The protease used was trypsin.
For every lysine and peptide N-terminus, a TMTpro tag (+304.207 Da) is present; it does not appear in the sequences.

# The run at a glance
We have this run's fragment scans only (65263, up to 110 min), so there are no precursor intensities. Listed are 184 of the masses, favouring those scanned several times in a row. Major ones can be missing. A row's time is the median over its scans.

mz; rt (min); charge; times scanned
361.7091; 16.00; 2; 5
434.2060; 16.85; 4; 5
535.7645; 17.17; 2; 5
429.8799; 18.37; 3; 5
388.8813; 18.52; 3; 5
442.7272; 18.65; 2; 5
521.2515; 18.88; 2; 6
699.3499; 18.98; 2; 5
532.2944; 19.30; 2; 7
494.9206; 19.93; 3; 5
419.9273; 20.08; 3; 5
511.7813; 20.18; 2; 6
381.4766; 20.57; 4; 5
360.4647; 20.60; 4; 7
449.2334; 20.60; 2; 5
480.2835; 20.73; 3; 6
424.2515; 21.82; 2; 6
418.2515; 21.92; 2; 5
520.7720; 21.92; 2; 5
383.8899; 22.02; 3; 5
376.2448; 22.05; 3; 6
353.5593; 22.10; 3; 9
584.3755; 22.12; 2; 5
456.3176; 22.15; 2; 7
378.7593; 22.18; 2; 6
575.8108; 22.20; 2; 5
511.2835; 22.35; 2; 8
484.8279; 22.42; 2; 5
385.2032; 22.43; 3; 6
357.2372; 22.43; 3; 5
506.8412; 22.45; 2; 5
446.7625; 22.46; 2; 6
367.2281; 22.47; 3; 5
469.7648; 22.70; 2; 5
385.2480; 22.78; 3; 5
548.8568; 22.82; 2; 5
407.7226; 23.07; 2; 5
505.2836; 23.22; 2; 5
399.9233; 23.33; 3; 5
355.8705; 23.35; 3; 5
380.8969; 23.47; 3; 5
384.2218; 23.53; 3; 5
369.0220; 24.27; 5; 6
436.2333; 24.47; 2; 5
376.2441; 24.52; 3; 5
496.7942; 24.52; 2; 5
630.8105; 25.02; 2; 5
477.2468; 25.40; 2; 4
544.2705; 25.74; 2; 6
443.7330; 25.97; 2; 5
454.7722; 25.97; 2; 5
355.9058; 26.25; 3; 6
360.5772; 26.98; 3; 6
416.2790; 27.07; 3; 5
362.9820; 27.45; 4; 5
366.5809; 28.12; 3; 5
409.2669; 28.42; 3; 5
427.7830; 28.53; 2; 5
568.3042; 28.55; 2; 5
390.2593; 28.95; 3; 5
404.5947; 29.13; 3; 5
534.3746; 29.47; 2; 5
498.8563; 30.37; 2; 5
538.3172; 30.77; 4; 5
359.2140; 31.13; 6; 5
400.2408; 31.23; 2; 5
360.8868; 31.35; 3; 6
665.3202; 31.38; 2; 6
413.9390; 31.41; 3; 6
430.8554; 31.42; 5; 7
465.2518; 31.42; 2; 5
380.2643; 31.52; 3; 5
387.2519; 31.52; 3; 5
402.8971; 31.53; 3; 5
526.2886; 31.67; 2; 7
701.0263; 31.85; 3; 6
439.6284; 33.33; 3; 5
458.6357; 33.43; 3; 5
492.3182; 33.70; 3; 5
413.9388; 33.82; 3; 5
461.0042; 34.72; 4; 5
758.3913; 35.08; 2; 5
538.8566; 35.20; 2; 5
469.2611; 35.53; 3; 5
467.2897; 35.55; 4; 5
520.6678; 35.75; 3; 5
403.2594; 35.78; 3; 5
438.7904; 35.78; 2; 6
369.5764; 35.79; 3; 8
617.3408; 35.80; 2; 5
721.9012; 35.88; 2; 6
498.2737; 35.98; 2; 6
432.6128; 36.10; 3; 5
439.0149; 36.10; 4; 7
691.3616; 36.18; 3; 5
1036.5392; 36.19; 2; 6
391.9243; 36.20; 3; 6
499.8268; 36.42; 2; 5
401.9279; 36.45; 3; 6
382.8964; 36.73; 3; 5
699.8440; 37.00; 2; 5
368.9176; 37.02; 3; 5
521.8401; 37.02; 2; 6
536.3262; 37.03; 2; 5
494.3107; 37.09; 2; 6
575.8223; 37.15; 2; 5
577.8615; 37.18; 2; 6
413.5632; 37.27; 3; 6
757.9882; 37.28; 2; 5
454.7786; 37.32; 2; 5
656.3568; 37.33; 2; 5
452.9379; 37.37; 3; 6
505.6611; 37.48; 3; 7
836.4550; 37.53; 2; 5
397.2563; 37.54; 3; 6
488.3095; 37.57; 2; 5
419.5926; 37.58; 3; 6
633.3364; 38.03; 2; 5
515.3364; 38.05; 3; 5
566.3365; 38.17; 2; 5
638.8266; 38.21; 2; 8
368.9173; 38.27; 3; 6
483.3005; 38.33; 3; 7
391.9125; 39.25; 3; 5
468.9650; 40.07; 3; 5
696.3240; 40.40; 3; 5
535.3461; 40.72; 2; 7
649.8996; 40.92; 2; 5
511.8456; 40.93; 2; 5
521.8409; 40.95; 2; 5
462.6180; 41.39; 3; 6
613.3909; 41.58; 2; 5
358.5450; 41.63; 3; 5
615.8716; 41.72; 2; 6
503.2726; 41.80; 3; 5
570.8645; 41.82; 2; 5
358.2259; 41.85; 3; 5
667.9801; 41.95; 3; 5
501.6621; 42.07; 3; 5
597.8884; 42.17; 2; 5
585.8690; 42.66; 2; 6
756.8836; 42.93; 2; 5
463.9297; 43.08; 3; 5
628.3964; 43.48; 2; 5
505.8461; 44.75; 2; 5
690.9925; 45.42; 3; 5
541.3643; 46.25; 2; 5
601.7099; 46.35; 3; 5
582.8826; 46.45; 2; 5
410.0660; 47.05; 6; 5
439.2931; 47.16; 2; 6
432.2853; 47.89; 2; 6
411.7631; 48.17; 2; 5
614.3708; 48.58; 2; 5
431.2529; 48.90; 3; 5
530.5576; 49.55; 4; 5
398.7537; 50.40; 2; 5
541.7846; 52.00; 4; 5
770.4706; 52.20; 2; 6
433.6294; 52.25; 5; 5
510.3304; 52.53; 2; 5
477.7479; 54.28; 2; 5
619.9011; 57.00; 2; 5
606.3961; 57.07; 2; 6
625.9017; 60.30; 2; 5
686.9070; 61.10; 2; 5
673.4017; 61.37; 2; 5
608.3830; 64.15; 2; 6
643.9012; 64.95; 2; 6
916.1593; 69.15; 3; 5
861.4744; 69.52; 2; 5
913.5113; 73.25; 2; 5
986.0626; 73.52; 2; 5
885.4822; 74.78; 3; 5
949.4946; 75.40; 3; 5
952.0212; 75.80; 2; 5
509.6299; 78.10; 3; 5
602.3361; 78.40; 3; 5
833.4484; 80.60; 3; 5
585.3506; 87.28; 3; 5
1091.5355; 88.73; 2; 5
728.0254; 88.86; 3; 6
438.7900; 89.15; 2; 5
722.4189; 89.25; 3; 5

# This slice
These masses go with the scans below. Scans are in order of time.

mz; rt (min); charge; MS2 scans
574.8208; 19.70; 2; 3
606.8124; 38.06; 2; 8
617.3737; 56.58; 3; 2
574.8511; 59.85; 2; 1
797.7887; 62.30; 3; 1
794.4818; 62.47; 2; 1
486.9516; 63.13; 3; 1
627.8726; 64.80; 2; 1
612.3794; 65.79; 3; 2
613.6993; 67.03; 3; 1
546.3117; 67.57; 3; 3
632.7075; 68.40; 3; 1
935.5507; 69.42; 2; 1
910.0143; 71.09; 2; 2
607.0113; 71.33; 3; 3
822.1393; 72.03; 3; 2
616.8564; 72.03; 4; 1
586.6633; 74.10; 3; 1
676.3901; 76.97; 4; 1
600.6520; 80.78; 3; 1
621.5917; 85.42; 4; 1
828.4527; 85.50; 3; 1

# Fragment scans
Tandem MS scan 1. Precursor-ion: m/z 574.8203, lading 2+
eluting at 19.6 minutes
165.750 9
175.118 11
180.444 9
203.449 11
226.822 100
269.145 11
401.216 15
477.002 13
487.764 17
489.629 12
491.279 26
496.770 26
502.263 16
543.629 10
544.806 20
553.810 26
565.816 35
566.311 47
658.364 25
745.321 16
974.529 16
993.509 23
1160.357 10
Peaks accounted for: y1 at 175.118 | y3 at 401.216 | y5 at 658.364 | b2 at 491.279 | b6 at 974.529 | b6^2 at 487.764 | prec-H2O^2 at 565.816 | prec-NH3^2 at 566.311
Interpretation: ADTRPER
Confidence: tentative, 60%
Not ruled out: something else - tentative, 40%

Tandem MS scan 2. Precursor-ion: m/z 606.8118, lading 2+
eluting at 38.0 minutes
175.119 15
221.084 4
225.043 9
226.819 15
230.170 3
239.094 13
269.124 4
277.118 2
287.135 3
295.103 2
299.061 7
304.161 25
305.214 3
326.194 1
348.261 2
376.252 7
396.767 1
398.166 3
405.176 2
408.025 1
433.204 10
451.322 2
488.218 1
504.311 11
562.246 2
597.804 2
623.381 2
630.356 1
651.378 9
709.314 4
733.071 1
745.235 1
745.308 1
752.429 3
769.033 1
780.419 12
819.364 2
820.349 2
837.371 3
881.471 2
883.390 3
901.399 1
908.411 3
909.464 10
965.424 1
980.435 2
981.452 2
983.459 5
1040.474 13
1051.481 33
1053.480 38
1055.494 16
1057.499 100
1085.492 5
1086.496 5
Peaks accounted for: y1 at 175.119 | y2 at 304.161 | y3 at 433.204 | y4 at 562.246 | y5 at 709.314 | y6 at 837.371 | b1 at 376.252 | b2 at 504.311 | b3 at 651.378 | b4 at 780.419 | b5 at 909.464 | y2-NH3 at 287.135 | y6-H2O at 819.364 | y6-NH3 at 820.349 | a1 at 348.261 | a3 at 623.381 | a4 at 752.429 | a5 at 881.471 | prec-H2O^2 at 597.804 | internal QFE at 405.176 | intact tag at 305.214
Interpretation: AQFEEER
Confidence: firm, 99%

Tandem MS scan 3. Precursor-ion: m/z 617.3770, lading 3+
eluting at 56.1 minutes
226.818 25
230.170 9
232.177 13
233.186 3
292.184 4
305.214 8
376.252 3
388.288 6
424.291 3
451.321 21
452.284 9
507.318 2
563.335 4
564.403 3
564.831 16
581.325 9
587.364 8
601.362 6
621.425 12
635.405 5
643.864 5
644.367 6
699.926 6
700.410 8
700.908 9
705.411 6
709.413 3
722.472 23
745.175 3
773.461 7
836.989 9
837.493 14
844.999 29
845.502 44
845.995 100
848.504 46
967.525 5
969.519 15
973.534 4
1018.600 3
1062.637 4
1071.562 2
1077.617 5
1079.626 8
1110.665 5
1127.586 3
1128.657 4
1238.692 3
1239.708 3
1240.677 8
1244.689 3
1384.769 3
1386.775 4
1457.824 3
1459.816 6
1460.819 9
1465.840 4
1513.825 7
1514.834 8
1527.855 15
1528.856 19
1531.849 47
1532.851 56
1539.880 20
Peaks accounted for: y1 at 451.321 | y2 at 564.403 | y3 at 621.425 | y4 at 722.472 | y5 at 837.493 | y6^2 at 635.405 | y7^2 at 699.926 | b1 at 452.284 | b2 at 581.325 | b3^2 at 507.318 | b4 at 1128.657 | b4^2 at 564.831 | b6^2 at 643.864 | b7^2 at 700.410 | a1 at 424.291 | intact tag at 305.214 | b6^2 iso1 at 644.367 | b7^2 iso1 at 700.908
Interpretation: FEKDTGIK
Confidence: firm, 99%

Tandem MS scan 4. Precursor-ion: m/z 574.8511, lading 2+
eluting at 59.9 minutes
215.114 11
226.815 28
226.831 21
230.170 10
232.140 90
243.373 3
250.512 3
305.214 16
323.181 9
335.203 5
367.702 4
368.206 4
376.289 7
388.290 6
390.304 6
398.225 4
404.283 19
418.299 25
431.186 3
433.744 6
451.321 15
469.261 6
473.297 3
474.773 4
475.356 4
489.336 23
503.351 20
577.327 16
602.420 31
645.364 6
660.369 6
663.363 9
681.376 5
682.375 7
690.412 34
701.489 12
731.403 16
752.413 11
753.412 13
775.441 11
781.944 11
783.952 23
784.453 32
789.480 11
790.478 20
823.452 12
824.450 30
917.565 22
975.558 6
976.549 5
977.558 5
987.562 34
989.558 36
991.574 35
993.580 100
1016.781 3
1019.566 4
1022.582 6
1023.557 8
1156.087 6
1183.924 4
Peaks accounted for: y2 at 232.140 | y6 at 660.369 | y7 at 731.403 | b1 at 418.299 | b2 at 489.336 | b3 at 602.420 | b4 at 701.489 | b6 at 917.565 | y2-NH3 at 215.114 | y4-NH3 at 431.186 | a1 at 390.304 | intact tag at 305.214
Interpretation: IALVTDGR
Confidence: good, 95%

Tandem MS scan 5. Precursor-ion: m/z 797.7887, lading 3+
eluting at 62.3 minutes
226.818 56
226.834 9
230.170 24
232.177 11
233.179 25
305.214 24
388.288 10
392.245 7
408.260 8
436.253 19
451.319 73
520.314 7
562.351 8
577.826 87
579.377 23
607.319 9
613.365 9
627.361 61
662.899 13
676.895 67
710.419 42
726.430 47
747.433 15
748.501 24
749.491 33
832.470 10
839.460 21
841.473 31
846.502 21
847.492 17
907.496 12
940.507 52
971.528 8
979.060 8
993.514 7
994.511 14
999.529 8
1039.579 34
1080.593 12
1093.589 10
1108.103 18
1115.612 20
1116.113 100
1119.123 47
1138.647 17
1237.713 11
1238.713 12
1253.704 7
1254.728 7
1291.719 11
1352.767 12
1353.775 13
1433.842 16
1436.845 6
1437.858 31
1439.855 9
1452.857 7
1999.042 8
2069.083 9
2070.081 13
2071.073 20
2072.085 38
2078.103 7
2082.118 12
Peaks accounted for: y1 at 451.319 | y2 at 579.377 | y3 at 710.419 | y4 at 839.460 | y5 at 940.507 | y6 at 1039.579 | y7 at 1138.647 | y8 at 1237.713 | b1 at 436.253 | b3 at 607.319 | b4^2 at 520.314 | b5^2 at 577.826 | b6 at 1253.704 | b6^2 at 627.361 | b7^2 at 676.895 | b8^2 at 726.430 | b10^2 at 841.473 | y2-NH3 at 562.351 | b8-H2O at 1433.842 | b10-H2O^2 at 832.470 | a1 at 408.260 | intact tag at 305.214 | y8 iso1 at 1238.713
Interpretation: MGNKDVVVTEMQK
Confidence: firm, 99%

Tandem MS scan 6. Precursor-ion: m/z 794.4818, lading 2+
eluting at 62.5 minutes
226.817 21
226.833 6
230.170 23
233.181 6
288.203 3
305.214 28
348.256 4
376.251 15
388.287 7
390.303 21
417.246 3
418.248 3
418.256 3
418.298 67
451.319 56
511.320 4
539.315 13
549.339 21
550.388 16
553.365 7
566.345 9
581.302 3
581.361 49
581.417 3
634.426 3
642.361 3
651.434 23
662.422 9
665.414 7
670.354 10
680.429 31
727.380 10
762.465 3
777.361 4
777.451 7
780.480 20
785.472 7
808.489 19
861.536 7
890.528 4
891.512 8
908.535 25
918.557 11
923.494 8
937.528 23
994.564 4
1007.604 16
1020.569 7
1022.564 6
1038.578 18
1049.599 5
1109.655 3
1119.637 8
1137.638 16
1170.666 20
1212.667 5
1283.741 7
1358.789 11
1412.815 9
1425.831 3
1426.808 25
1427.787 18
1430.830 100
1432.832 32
Peaks accounted for: y1 at 451.319 | y2 at 550.388 | y3 at 651.434 | y4 at 780.480 | y5 at 908.535 | y6 at 1007.604 | y7 at 1170.666 | b1 at 418.298 | b2 at 581.361 | b3 at 680.429 | b4 at 808.489 | b5 at 937.528 | b6 at 1038.578 | b7 at 1137.638 | y4-H2O at 762.465 | y5-H2O at 890.528 | y5-NH3 at 891.512 | b3-H2O at 662.422 | b6-H2O at 1020.569 | b7-H2O at 1119.637 | a1 at 390.303 | a2 at 553.365 | a7 at 1109.655 | prec-H2O^2 at 785.472 | intact tag at 305.214
Interpretation: LYVQETVK
Confidence: firm, 99%
Likely also present: AYMGPVVDK, 2+, precursor 794.46. Ions: b2 at 539.315 | y2 at 566.345 | y3 at 665.414 | b3 at 670.354 | b4 at 727.380 | y5 at 861.536 | y6 at 918.557 | b6 at 923.494 | b7 at 1022.564 | y7 at 1049.599 | y8 at 1212.667

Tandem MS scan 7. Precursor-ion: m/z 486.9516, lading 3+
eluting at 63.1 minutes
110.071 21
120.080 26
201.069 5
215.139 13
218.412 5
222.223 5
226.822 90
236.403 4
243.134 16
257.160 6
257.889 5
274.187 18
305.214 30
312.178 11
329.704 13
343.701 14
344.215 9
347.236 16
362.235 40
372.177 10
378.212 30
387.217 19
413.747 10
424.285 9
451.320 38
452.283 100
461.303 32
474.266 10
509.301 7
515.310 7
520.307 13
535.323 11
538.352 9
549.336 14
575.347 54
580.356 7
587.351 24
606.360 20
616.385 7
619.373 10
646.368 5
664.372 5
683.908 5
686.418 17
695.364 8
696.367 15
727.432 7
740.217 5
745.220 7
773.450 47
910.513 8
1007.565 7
Peaks accounted for: y2 at 274.187 | y4 at 474.266 | y5 at 587.351 | y6 at 686.418 | y7 at 773.450 | y8 at 910.513 | y9 at 1007.565 | b1 at 452.283 | b2 at 549.336 | b3^2 at 343.701 | b4^2 at 387.217 | y2-NH3 at 257.160 | b4-H2O^2 at 378.212 | a1 at 424.285 | imm(H) at 110.071 | imm(F) at 120.080 | intact tag at 305.214
Interpretation: FPHSVLAEVR
Confidence: firm, 99%

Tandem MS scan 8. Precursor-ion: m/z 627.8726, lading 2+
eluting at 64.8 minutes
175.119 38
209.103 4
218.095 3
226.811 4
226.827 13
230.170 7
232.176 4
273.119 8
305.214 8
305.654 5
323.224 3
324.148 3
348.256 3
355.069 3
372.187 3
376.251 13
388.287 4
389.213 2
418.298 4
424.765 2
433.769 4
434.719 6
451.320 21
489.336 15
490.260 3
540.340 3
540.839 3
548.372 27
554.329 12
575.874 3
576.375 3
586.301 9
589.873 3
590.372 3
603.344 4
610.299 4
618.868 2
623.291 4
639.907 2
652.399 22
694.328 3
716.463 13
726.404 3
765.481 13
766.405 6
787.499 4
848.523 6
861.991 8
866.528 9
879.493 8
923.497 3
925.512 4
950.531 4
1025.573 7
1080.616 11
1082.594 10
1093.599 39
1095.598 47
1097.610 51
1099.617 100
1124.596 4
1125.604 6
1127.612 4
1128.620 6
Peaks accounted for: y1 at 175.119 | y3 at 389.213 | y4 at 490.260 | y5 at 603.344 | y6 at 766.405 | y7 at 879.493 | b1 at 376.251 | b2 at 489.336 | b3 at 652.399 | b4 at 765.481 | b5 at 866.528 | b7 at 1080.616 | y2-NH3 at 273.119 | y3-NH3 at 372.187 | b5-H2O at 848.523 | a1 at 348.256 | prec-H2O^2 at 618.868 | intact tag at 305.214
Interpretation: ALYLTVDR
Confidence: firm, 99%

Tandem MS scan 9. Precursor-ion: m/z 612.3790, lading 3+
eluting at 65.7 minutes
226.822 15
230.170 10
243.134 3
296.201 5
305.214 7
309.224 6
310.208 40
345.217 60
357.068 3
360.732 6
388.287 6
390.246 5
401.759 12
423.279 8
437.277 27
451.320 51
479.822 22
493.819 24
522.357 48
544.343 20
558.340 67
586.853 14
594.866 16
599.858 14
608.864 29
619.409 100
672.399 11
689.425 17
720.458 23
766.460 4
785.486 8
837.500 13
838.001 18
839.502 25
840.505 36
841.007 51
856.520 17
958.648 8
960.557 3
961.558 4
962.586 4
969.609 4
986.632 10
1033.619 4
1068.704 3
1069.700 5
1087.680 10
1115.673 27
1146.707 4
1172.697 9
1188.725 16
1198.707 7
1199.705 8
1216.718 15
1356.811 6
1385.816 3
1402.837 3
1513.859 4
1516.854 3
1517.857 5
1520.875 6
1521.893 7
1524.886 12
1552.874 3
Peaks accounted for: y1 at 451.320 | y2 at 522.357 | y3 at 619.409 | y3^2 at 310.208 | y4 at 720.458 | y4^2 at 360.732 | y6 at 962.586 | y7 at 1033.619 | y8 at 1146.707 | b3 at 689.425 | b3^2 at 345.217 | b4^2 at 401.759 | b5^2 at 437.277 | b6 at 986.632 | b6^2 at 493.819 | b7 at 1115.673 | b7^2 at 558.340 | b8 at 1216.718 | b8^2 at 608.864 | y10-H2O at 1356.811 | b3-NH3 at 672.399 | b4-NH3 at 785.486 | b5-NH3 at 856.520 | b6-NH3 at 969.609 | b8-H2O at 1198.707 | b8-NH3 at 1199.705 | b8-H2O^2 at 599.858 | a7 at 1087.680 | a8 at 1188.725 | internal LE at 243.134 | intact tag at 305.214
Interpretation: RLDLALETPAK
Confidence: firm, 99%

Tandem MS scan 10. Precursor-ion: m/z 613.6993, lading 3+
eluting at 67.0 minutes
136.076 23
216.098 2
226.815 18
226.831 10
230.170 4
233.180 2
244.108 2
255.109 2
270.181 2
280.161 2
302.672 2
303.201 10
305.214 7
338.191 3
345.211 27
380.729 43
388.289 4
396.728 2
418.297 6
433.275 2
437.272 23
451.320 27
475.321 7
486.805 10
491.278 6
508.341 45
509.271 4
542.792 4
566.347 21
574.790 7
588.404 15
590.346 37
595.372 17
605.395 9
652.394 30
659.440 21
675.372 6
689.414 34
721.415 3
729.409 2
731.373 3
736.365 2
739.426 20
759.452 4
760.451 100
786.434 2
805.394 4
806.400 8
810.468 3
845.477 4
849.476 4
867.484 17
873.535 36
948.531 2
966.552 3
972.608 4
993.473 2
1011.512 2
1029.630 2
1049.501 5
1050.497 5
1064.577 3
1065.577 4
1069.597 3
Peaks accounted for: y1 at 451.320 | y2 at 508.341 | y3 at 595.372 | y4 at 652.394 | y5 at 739.426 | y6 at 810.468 | y7 at 867.484 | y8 at 966.552 | b2 at 491.278 | b3 at 590.346 | b4 at 689.414 | b5 at 760.451 | b6 at 873.535 | b7 at 972.608 | b8 at 1029.630 | y5-H2O at 721.415 | y6-H2O^2 at 396.728 | y7-H2O at 849.476 | internal GAS at 216.098 | internal VVA at 270.181 | intact tag at 305.214
Interpretation: GEVVALVGASGSGK
Confidence: firm, 99%

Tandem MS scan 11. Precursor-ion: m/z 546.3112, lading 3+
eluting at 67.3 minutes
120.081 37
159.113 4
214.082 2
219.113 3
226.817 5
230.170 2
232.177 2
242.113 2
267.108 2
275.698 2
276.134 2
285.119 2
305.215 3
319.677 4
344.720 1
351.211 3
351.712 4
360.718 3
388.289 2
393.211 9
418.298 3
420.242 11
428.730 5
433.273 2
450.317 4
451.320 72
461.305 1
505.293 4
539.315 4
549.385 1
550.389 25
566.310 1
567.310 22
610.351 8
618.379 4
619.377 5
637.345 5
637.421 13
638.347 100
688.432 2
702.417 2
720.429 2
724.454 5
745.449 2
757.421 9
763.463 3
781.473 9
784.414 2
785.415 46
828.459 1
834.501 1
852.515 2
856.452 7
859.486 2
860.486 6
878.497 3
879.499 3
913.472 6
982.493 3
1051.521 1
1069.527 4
Peaks accounted for: y1 at 451.320 | y2 at 550.389 | y2^2 at 275.698 | y3 at 637.421 | y4 at 724.454 | y5 at 781.473 | y6 at 852.515 | b1 at 420.242 | b2 at 567.310 | b3 at 638.347 | b4 at 785.415 | b5 at 856.452 | b6 at 913.472 | y5-H2O at 763.463 | y6-H2O at 834.501 | b7-H2O at 982.493 | b8-H2O at 1069.527 | a2 at 539.315 | a3 at 610.351 | a4 at 757.421 | a5 at 828.459 | internal FA at 219.113 | internal FAG at 276.134 | imm(F) at 120.081 | intact tag at 305.215
Interpretation: DFAFAGSSVK
Confidence: firm, 99%

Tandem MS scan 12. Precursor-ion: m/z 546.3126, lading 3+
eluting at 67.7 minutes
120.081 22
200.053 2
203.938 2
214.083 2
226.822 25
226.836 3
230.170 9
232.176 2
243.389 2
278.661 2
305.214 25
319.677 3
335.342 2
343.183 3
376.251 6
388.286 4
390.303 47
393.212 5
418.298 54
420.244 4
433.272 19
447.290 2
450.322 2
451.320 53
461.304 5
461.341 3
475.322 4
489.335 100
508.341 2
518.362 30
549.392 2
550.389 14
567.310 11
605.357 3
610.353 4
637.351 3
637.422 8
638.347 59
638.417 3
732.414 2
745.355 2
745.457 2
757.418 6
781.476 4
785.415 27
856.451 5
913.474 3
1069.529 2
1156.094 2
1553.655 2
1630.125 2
The same precursor as scan 11 and at about the same time. The peaks in common include that scan's b3, b4, b5, b6, y1, y2, y3 and y5.
Peaks accounted for: y1 at 451.320 | y2 at 550.389 | y3 at 637.422 | y5 at 781.476 | b1 at 420.244 | b2 at 567.310 | b3 at 638.347 | b4 at 785.415 | b5 at 856.451 | b6 at 913.474 | b8-H2O at 1069.529 | a3 at 610.353 | a4 at 757.418 | imm(F) at 120.081 | intact tag at 305.214
Interpretation: DFAFAGSSVK
Confidence: firm, 99%

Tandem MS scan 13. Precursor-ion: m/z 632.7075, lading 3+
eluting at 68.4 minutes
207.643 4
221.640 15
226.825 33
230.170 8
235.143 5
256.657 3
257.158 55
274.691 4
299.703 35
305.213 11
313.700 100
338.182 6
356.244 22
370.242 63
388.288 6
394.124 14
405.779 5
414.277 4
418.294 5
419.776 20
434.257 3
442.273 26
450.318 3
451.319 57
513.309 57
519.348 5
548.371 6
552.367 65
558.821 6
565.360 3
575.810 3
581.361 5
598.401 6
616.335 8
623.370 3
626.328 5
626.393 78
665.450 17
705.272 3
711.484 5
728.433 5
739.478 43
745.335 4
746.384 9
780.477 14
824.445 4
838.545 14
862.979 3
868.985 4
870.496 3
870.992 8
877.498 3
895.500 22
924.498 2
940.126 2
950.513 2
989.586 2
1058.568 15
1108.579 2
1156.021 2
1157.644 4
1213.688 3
Peaks accounted for: y1 at 451.319 | y2 at 552.367 | y3 at 665.450 | y4 at 780.477 | y5 at 895.500 | y6 at 1058.568 | y7 at 1157.644 | b1 at 442.273 | b1^2 at 221.640 | b2 at 513.309 | b2^2 at 257.158 | b3 at 626.393 | b3^2 at 313.700 | b4 at 739.478 | b4^2 at 370.242 | b5 at 838.545 | b5^2 at 419.776 | b7^2 at 558.821 | b8^2 at 616.335 | y5-H2O at 877.498 | a1 at 414.277 | a3 at 598.401 | a4 at 711.484 | internal YDD at 394.124 | intact tag at 305.213
Interpretation: HALIVYDDLTK
Confidence: firm, 99%

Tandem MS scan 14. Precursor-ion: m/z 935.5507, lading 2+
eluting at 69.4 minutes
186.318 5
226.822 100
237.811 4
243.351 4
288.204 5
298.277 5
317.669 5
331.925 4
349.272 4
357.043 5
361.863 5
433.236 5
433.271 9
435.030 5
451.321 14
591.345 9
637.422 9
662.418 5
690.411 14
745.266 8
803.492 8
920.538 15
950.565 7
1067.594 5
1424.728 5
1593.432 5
Peaks accounted for: y1 at 451.321 | y3 at 637.422 | y6 at 920.538 | b1 at 433.271 | b3 at 591.345 | b4 at 690.411 | b5 at 803.492 | b6 at 950.565 | a4 at 662.418
Interpretation: QTGVIFPADSVK
Confidence: firm, 99%

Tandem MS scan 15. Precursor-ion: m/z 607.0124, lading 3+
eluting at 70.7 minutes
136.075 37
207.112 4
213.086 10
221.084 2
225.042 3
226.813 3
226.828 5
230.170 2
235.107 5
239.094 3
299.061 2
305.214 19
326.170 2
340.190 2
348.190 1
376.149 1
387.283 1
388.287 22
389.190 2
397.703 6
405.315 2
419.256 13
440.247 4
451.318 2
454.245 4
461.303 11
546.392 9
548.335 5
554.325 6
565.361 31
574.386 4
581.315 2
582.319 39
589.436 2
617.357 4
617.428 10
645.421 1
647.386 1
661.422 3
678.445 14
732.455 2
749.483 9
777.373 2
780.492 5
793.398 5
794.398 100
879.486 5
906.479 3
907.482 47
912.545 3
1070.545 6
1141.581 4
Peaks accounted for: y2 at 565.361 | y3 at 678.445 | y4 at 749.483 | y5 at 912.545 | b1 at 419.256 | b2 at 582.319 | b4 at 794.398 | b5 at 907.482 | b6 at 1070.545 | b7 at 1141.581 | y2-NH3 at 548.335 | y3-NH3 at 661.422 | y4-NH3 at 732.455 | b4-NH3 at 777.373 | a2 at 554.325 | a5 at 879.486 | internal YA-CO at 207.112 | internal PD at 213.086 | internal YA at 235.107 | internal PDI at 326.170 | internal IYA at 348.190 | internal YPD at 376.149 | internal LK at 546.392 | internal ALK at 617.428 | internal YALK at 780.492 | imm(Y) at 136.075 | intact tag at 305.214
Interpretation: NYPDIYALKN
Confidence: firm, 99%

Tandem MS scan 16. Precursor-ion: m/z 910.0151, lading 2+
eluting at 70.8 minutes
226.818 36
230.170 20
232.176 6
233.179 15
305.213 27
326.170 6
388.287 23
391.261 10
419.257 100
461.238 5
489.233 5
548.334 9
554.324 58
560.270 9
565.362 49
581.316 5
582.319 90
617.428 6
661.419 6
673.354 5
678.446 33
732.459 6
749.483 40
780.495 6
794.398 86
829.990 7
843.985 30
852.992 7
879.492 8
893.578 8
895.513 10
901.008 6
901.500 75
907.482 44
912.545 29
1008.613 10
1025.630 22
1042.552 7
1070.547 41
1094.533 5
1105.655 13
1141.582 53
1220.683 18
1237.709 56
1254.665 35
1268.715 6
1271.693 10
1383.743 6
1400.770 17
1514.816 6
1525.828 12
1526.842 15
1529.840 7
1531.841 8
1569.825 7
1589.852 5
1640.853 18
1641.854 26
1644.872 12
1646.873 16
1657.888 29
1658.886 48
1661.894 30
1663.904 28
Same neutral mass as scan 15, in a different charge state and at about the same time. Recurring here: scan 15's b4, b5, b6, b7, y2, y3, y4 and y5.
Peaks accounted for: y2 at 565.362 | y3 at 678.446 | y4 at 749.483 | y5 at 912.545 | y6 at 1025.630 | y8 at 1237.709 | y9 at 1400.770 | b1 at 419.257 | b2 at 582.319 | b4 at 794.398 | b5 at 907.482 | b6 at 1070.547 | b7 at 1141.582 | b8 at 1254.665 | b9^2 at 843.985 | y2-NH3 at 548.334 | y3-NH3 at 661.419 | y4-NH3 at 732.459 | y5-NH3 at 895.513 | y8-NH3 at 1220.683 | y9-NH3 at 1383.743 | a1 at 391.261 | a2 at 554.324 | a5 at 879.492 | a6 at 1042.552 | prec-H2O^2 at 901.008 | prec-NH3^2 at 901.500 | internal PDI at 326.170 | internal YPDI at 489.233 | internal PDIYA at 560.270 | internal ALK at 617.428 | internal PDIYAL at 673.354 | internal YALK at 780.495 | intact tag at 305.213
Interpretation: NYPDIYALKN
Confidence: firm, 99%

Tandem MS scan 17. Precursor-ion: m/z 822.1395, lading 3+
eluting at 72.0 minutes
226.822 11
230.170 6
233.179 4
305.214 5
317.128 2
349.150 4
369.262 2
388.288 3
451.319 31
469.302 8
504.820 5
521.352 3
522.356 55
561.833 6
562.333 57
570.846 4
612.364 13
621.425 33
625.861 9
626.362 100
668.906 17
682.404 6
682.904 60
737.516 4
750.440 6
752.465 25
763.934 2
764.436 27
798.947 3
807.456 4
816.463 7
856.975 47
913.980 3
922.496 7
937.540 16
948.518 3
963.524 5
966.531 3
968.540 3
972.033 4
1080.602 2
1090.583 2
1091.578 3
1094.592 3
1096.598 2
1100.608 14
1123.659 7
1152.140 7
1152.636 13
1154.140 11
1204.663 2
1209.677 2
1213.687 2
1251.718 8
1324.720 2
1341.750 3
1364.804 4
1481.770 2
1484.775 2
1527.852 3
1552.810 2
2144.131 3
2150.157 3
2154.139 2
Peaks accounted for: y1 at 451.319 | y2 at 522.356 | y3 at 621.425 | y4 at 752.465 | y6 at 937.540 | y7 at 1100.608 | y8 at 1213.687 | y9 at 1341.750 | b1 at 737.516 | b1^2 at 369.262 | b3^2 at 469.302 | b4^2 at 504.820 | b5 at 1123.659 | b5^2 at 562.333 | b6 at 1251.718 | b6^2 at 626.362 | b7 at 1364.804 | b7^2 at 682.904 | b8 at 1527.852 | b8^2 at 764.436 | b10^2 at 856.975 | b11^2 at 922.496 | b12^2 at 972.033 | y9-NH3 at 1324.720 | b11-NH3^2 at 913.980 | b12-NH3^2 at 963.524 | prec-NH3^3 at 816.463 | internal NAM at 317.128 | internal YNA at 349.150 | intact tag at 305.214
Interpretation: KAEADQIYNAMVAK
Confidence: firm, 99%

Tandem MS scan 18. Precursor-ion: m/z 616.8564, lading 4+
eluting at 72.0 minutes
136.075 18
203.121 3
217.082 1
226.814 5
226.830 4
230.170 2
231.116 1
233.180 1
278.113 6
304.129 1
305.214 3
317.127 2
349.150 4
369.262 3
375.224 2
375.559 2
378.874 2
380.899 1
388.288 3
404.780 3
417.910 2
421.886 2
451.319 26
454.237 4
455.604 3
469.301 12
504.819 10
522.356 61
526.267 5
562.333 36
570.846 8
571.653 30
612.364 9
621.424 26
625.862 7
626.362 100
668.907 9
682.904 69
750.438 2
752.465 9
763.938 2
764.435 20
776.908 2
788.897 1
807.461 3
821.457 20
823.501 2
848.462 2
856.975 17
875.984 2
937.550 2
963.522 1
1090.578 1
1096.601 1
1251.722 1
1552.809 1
Same neutral mass as scan 17, in a different charge state and at about the same time. Recurring here: scan 17's b7^2, b8^2, b10^2, y1, y2, y3, y4 and y6.
Peaks accounted for: y1 at 451.319 | y2 at 522.356 | y3 at 621.424 | y4 at 752.465 | y5 at 823.501 | y6 at 937.550 | b1^2 at 369.262 | b2^2 at 404.780 | b3^2 at 469.301 | b4^2 at 504.819 | b5^2 at 562.333 | b6 at 1251.722 | b6^2 at 626.362 | b7^2 at 682.904 | b8^2 at 764.435 | b9^2 at 821.457 | b10^2 at 856.975 | b10-NH3^2 at 848.462 | b12-NH3^2 at 963.522 | internal MV-CO at 203.121 | internal MV at 231.116 | internal YN at 278.113 | internal NAM at 317.127 | internal YNA at 349.150 | imm(Y) at 136.075 | intact tag at 305.214
Interpretation: KAEADQIYNAMVAK
Confidence: firm, 99%

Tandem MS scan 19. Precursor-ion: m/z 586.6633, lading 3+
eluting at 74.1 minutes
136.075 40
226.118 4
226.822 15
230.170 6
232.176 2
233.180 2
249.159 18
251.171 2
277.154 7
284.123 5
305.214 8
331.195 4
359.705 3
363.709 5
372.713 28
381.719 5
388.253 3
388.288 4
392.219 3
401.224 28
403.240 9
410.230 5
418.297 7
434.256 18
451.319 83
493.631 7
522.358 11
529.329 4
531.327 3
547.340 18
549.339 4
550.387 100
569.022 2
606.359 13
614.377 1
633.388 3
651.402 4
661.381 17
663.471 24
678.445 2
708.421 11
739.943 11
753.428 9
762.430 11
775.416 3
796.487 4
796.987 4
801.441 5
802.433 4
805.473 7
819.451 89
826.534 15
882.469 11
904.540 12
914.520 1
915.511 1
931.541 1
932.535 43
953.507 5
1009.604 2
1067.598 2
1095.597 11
Peaks accounted for: y1 at 451.319 | y2 at 522.358 | y3 at 651.402 | y4 at 708.421 | y5 at 805.473 | y5^2 at 403.240 | b1 at 418.297 | b2 at 549.339 | b3 at 606.359 | b4 at 753.428 | b5 at 882.469 | b6 at 953.507 | y3-H2O at 633.388 | b2-H2O at 531.327 | internal APG at 226.118 | internal PGE at 284.123 | intact tag at 305.214
Interpretation: LMGFEAPGEAK
Confidence: firm, 99%

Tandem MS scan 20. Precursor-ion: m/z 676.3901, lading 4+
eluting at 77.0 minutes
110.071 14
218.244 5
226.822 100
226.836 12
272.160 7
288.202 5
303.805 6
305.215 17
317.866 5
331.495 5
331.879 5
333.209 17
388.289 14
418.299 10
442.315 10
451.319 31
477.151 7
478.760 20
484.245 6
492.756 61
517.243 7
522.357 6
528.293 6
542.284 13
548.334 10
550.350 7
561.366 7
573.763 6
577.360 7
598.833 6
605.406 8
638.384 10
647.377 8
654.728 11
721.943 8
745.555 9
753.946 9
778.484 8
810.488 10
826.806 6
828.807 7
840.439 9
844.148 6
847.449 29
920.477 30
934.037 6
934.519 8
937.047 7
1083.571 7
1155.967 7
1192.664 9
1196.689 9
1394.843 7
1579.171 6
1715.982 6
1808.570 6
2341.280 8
Peaks accounted for: y1 at 451.319 | y2^2 at 442.315 | y4^2 at 550.350 | y7^2 at 753.946 | y8^2 at 810.488 | b1 at 418.299 | b5 at 847.449 | b6^2 at 492.756 | b7 at 1083.571 | b8^2 at 598.833 | y7-CH4SO^2 at 721.943 | y8-CH4SO^2 at 778.484 | b6-NH3^2 at 484.245 | imm(H) at 110.071 | intact tag at 305.215
Interpretation: IEQGDHVIM[Oxidation]FLTDKK
Confidence: firm, 99%

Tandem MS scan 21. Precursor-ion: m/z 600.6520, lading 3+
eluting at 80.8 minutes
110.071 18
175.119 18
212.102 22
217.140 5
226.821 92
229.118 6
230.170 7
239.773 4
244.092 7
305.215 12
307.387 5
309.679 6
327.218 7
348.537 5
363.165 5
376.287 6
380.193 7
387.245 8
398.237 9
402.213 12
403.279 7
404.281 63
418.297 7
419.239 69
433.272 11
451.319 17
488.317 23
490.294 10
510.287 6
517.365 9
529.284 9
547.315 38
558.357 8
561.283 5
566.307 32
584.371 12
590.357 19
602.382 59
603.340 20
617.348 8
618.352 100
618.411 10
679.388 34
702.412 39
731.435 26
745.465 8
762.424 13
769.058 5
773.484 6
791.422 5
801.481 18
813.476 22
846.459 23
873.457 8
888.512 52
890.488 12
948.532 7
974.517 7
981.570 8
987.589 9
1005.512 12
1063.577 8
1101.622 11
Peaks accounted for: y1 at 175.119 | y3 at 419.239 | y4 at 566.307 | y5 at 679.388 | b1 at 433.272 | b2 at 490.294 | b3 at 547.315 | b4 at 618.352 | b5 at 731.435 | b6 at 846.459 | b7 at 974.517 | y3-NH3 at 402.213 | y6-CH4SO at 762.424 | y7-CH4SO at 890.488 | y8-CH4SO at 1005.512 | a4 at 590.357 | intact tag at 305.215
Interpretation: QGGALDQM[Oxidation]LFPFR
Confidence: firm, 99%
Likely also present: VPTPNVSVVDLTVR, 3+, precursor 600.69. Ions: y4 at 488.317 | b3 at 602.382 | y5 at 603.340 | y6 at 702.412 | y7 at 801.481 | b5 at 813.476 | y8 at 888.512 | y10 at 1101.622

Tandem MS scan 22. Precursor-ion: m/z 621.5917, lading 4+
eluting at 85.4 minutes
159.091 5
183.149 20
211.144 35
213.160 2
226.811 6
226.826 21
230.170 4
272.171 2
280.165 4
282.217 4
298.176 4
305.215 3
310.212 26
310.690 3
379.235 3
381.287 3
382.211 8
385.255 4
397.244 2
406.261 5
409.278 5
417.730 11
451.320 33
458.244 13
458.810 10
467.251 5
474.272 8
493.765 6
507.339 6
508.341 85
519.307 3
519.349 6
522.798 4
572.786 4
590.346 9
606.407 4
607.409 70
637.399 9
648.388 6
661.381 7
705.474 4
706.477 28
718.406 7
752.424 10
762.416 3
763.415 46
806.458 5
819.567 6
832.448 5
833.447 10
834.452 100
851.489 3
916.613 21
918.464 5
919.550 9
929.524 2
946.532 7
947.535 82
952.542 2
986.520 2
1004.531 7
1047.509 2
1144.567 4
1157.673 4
Peaks accounted for: y1 at 451.320 | y2 at 637.399 | y3 at 752.424 | y4 at 851.489 | y5 at 952.542 | b2 at 519.307 | b3 at 590.346 | b4 at 661.381 | b5 at 718.406 | b6 at 832.448 | b8 at 1004.531 | y2-NH3^2 at 310.690 | b8-H2O at 986.520 | internal PLS-H2O at 280.165 | internal PLS at 298.176 | internal PLSV at 397.244 | imm(W) at 159.091 | intact tag at 305.215
Interpretation: VDAAGNTAPLSVMTVDWK
Confidence: firm, 99%

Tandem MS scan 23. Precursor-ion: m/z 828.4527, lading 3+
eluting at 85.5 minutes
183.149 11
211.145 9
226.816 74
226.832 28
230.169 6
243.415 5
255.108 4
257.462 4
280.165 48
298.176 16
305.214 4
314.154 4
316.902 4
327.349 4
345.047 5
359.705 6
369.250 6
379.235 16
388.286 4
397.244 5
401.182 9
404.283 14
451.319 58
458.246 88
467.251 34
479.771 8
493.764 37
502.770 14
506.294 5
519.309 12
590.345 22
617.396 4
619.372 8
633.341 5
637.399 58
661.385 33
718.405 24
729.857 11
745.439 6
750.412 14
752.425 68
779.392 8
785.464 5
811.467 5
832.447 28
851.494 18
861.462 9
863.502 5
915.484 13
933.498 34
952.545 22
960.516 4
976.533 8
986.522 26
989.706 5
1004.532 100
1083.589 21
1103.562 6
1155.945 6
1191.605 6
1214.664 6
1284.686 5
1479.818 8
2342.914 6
Same neutral mass as scan 22, in a different charge state and at about the same time. Shared peaks include that scan's b5, b6, b8, y1, y2, y3, y4 and y5.
Peaks accounted for: y1 at 451.319 | y2 at 637.399 | y3 at 752.425 | y4 at 851.494 | y5 at 952.545 | y6 at 1083.589 | y10 at 1479.818 | b1 at 404.283 | b2 at 519.309 | b3 at 590.345 | b4 at 661.385 | b5 at 718.405 | b6 at 832.447 | b7 at 933.498 | b8 at 1004.532 | b10 at 1214.664 | b7-H2O at 915.484 | b8-H2O at 986.522 | a8 at 976.533 | internal PL-CO at 183.149 | internal PL at 211.145 | internal PLS-H2O at 280.165 | internal PLS at 298.176 | internal PLSV at 397.244 | internal VDW at 401.182 | intact tag at 305.214
Interpretation: VDAAGNTAPLSVMTVDWK
Confidence: firm, 99%

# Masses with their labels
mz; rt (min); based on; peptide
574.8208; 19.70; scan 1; ADTRPER (uncertain)
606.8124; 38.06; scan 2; AQFEEER
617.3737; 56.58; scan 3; FEKDTGIK
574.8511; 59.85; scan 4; IALVTDGR
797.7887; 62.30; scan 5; MGNKDVVVTEMQK
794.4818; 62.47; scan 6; LYVQETVK
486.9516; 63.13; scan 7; FPHSVLAEVR
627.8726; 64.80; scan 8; ALYLTVDR
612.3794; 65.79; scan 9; RLDLALETPAK
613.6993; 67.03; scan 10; GEVVALVGASGSGK
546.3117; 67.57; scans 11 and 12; DFAFAGSSVK
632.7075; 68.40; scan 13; HALIVYDDLTK
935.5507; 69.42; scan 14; QTGVIFPADSVK
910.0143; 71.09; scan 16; NYPDIYALKN
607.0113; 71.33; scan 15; NYPDIYALKN
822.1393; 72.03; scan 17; KAEADQIYNAMVAK
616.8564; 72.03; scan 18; KAEADQIYNAMVAK
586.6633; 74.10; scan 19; LMGFEAPGEAK
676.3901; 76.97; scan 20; IEQGDHVIM[Oxidation]FLTDKK
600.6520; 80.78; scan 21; QGGALDQM[Oxidation]LFPFR
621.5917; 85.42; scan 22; VDAAGNTAPLSVMTVDWK
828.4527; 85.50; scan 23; VDAAGNTAPLSVMTVDWK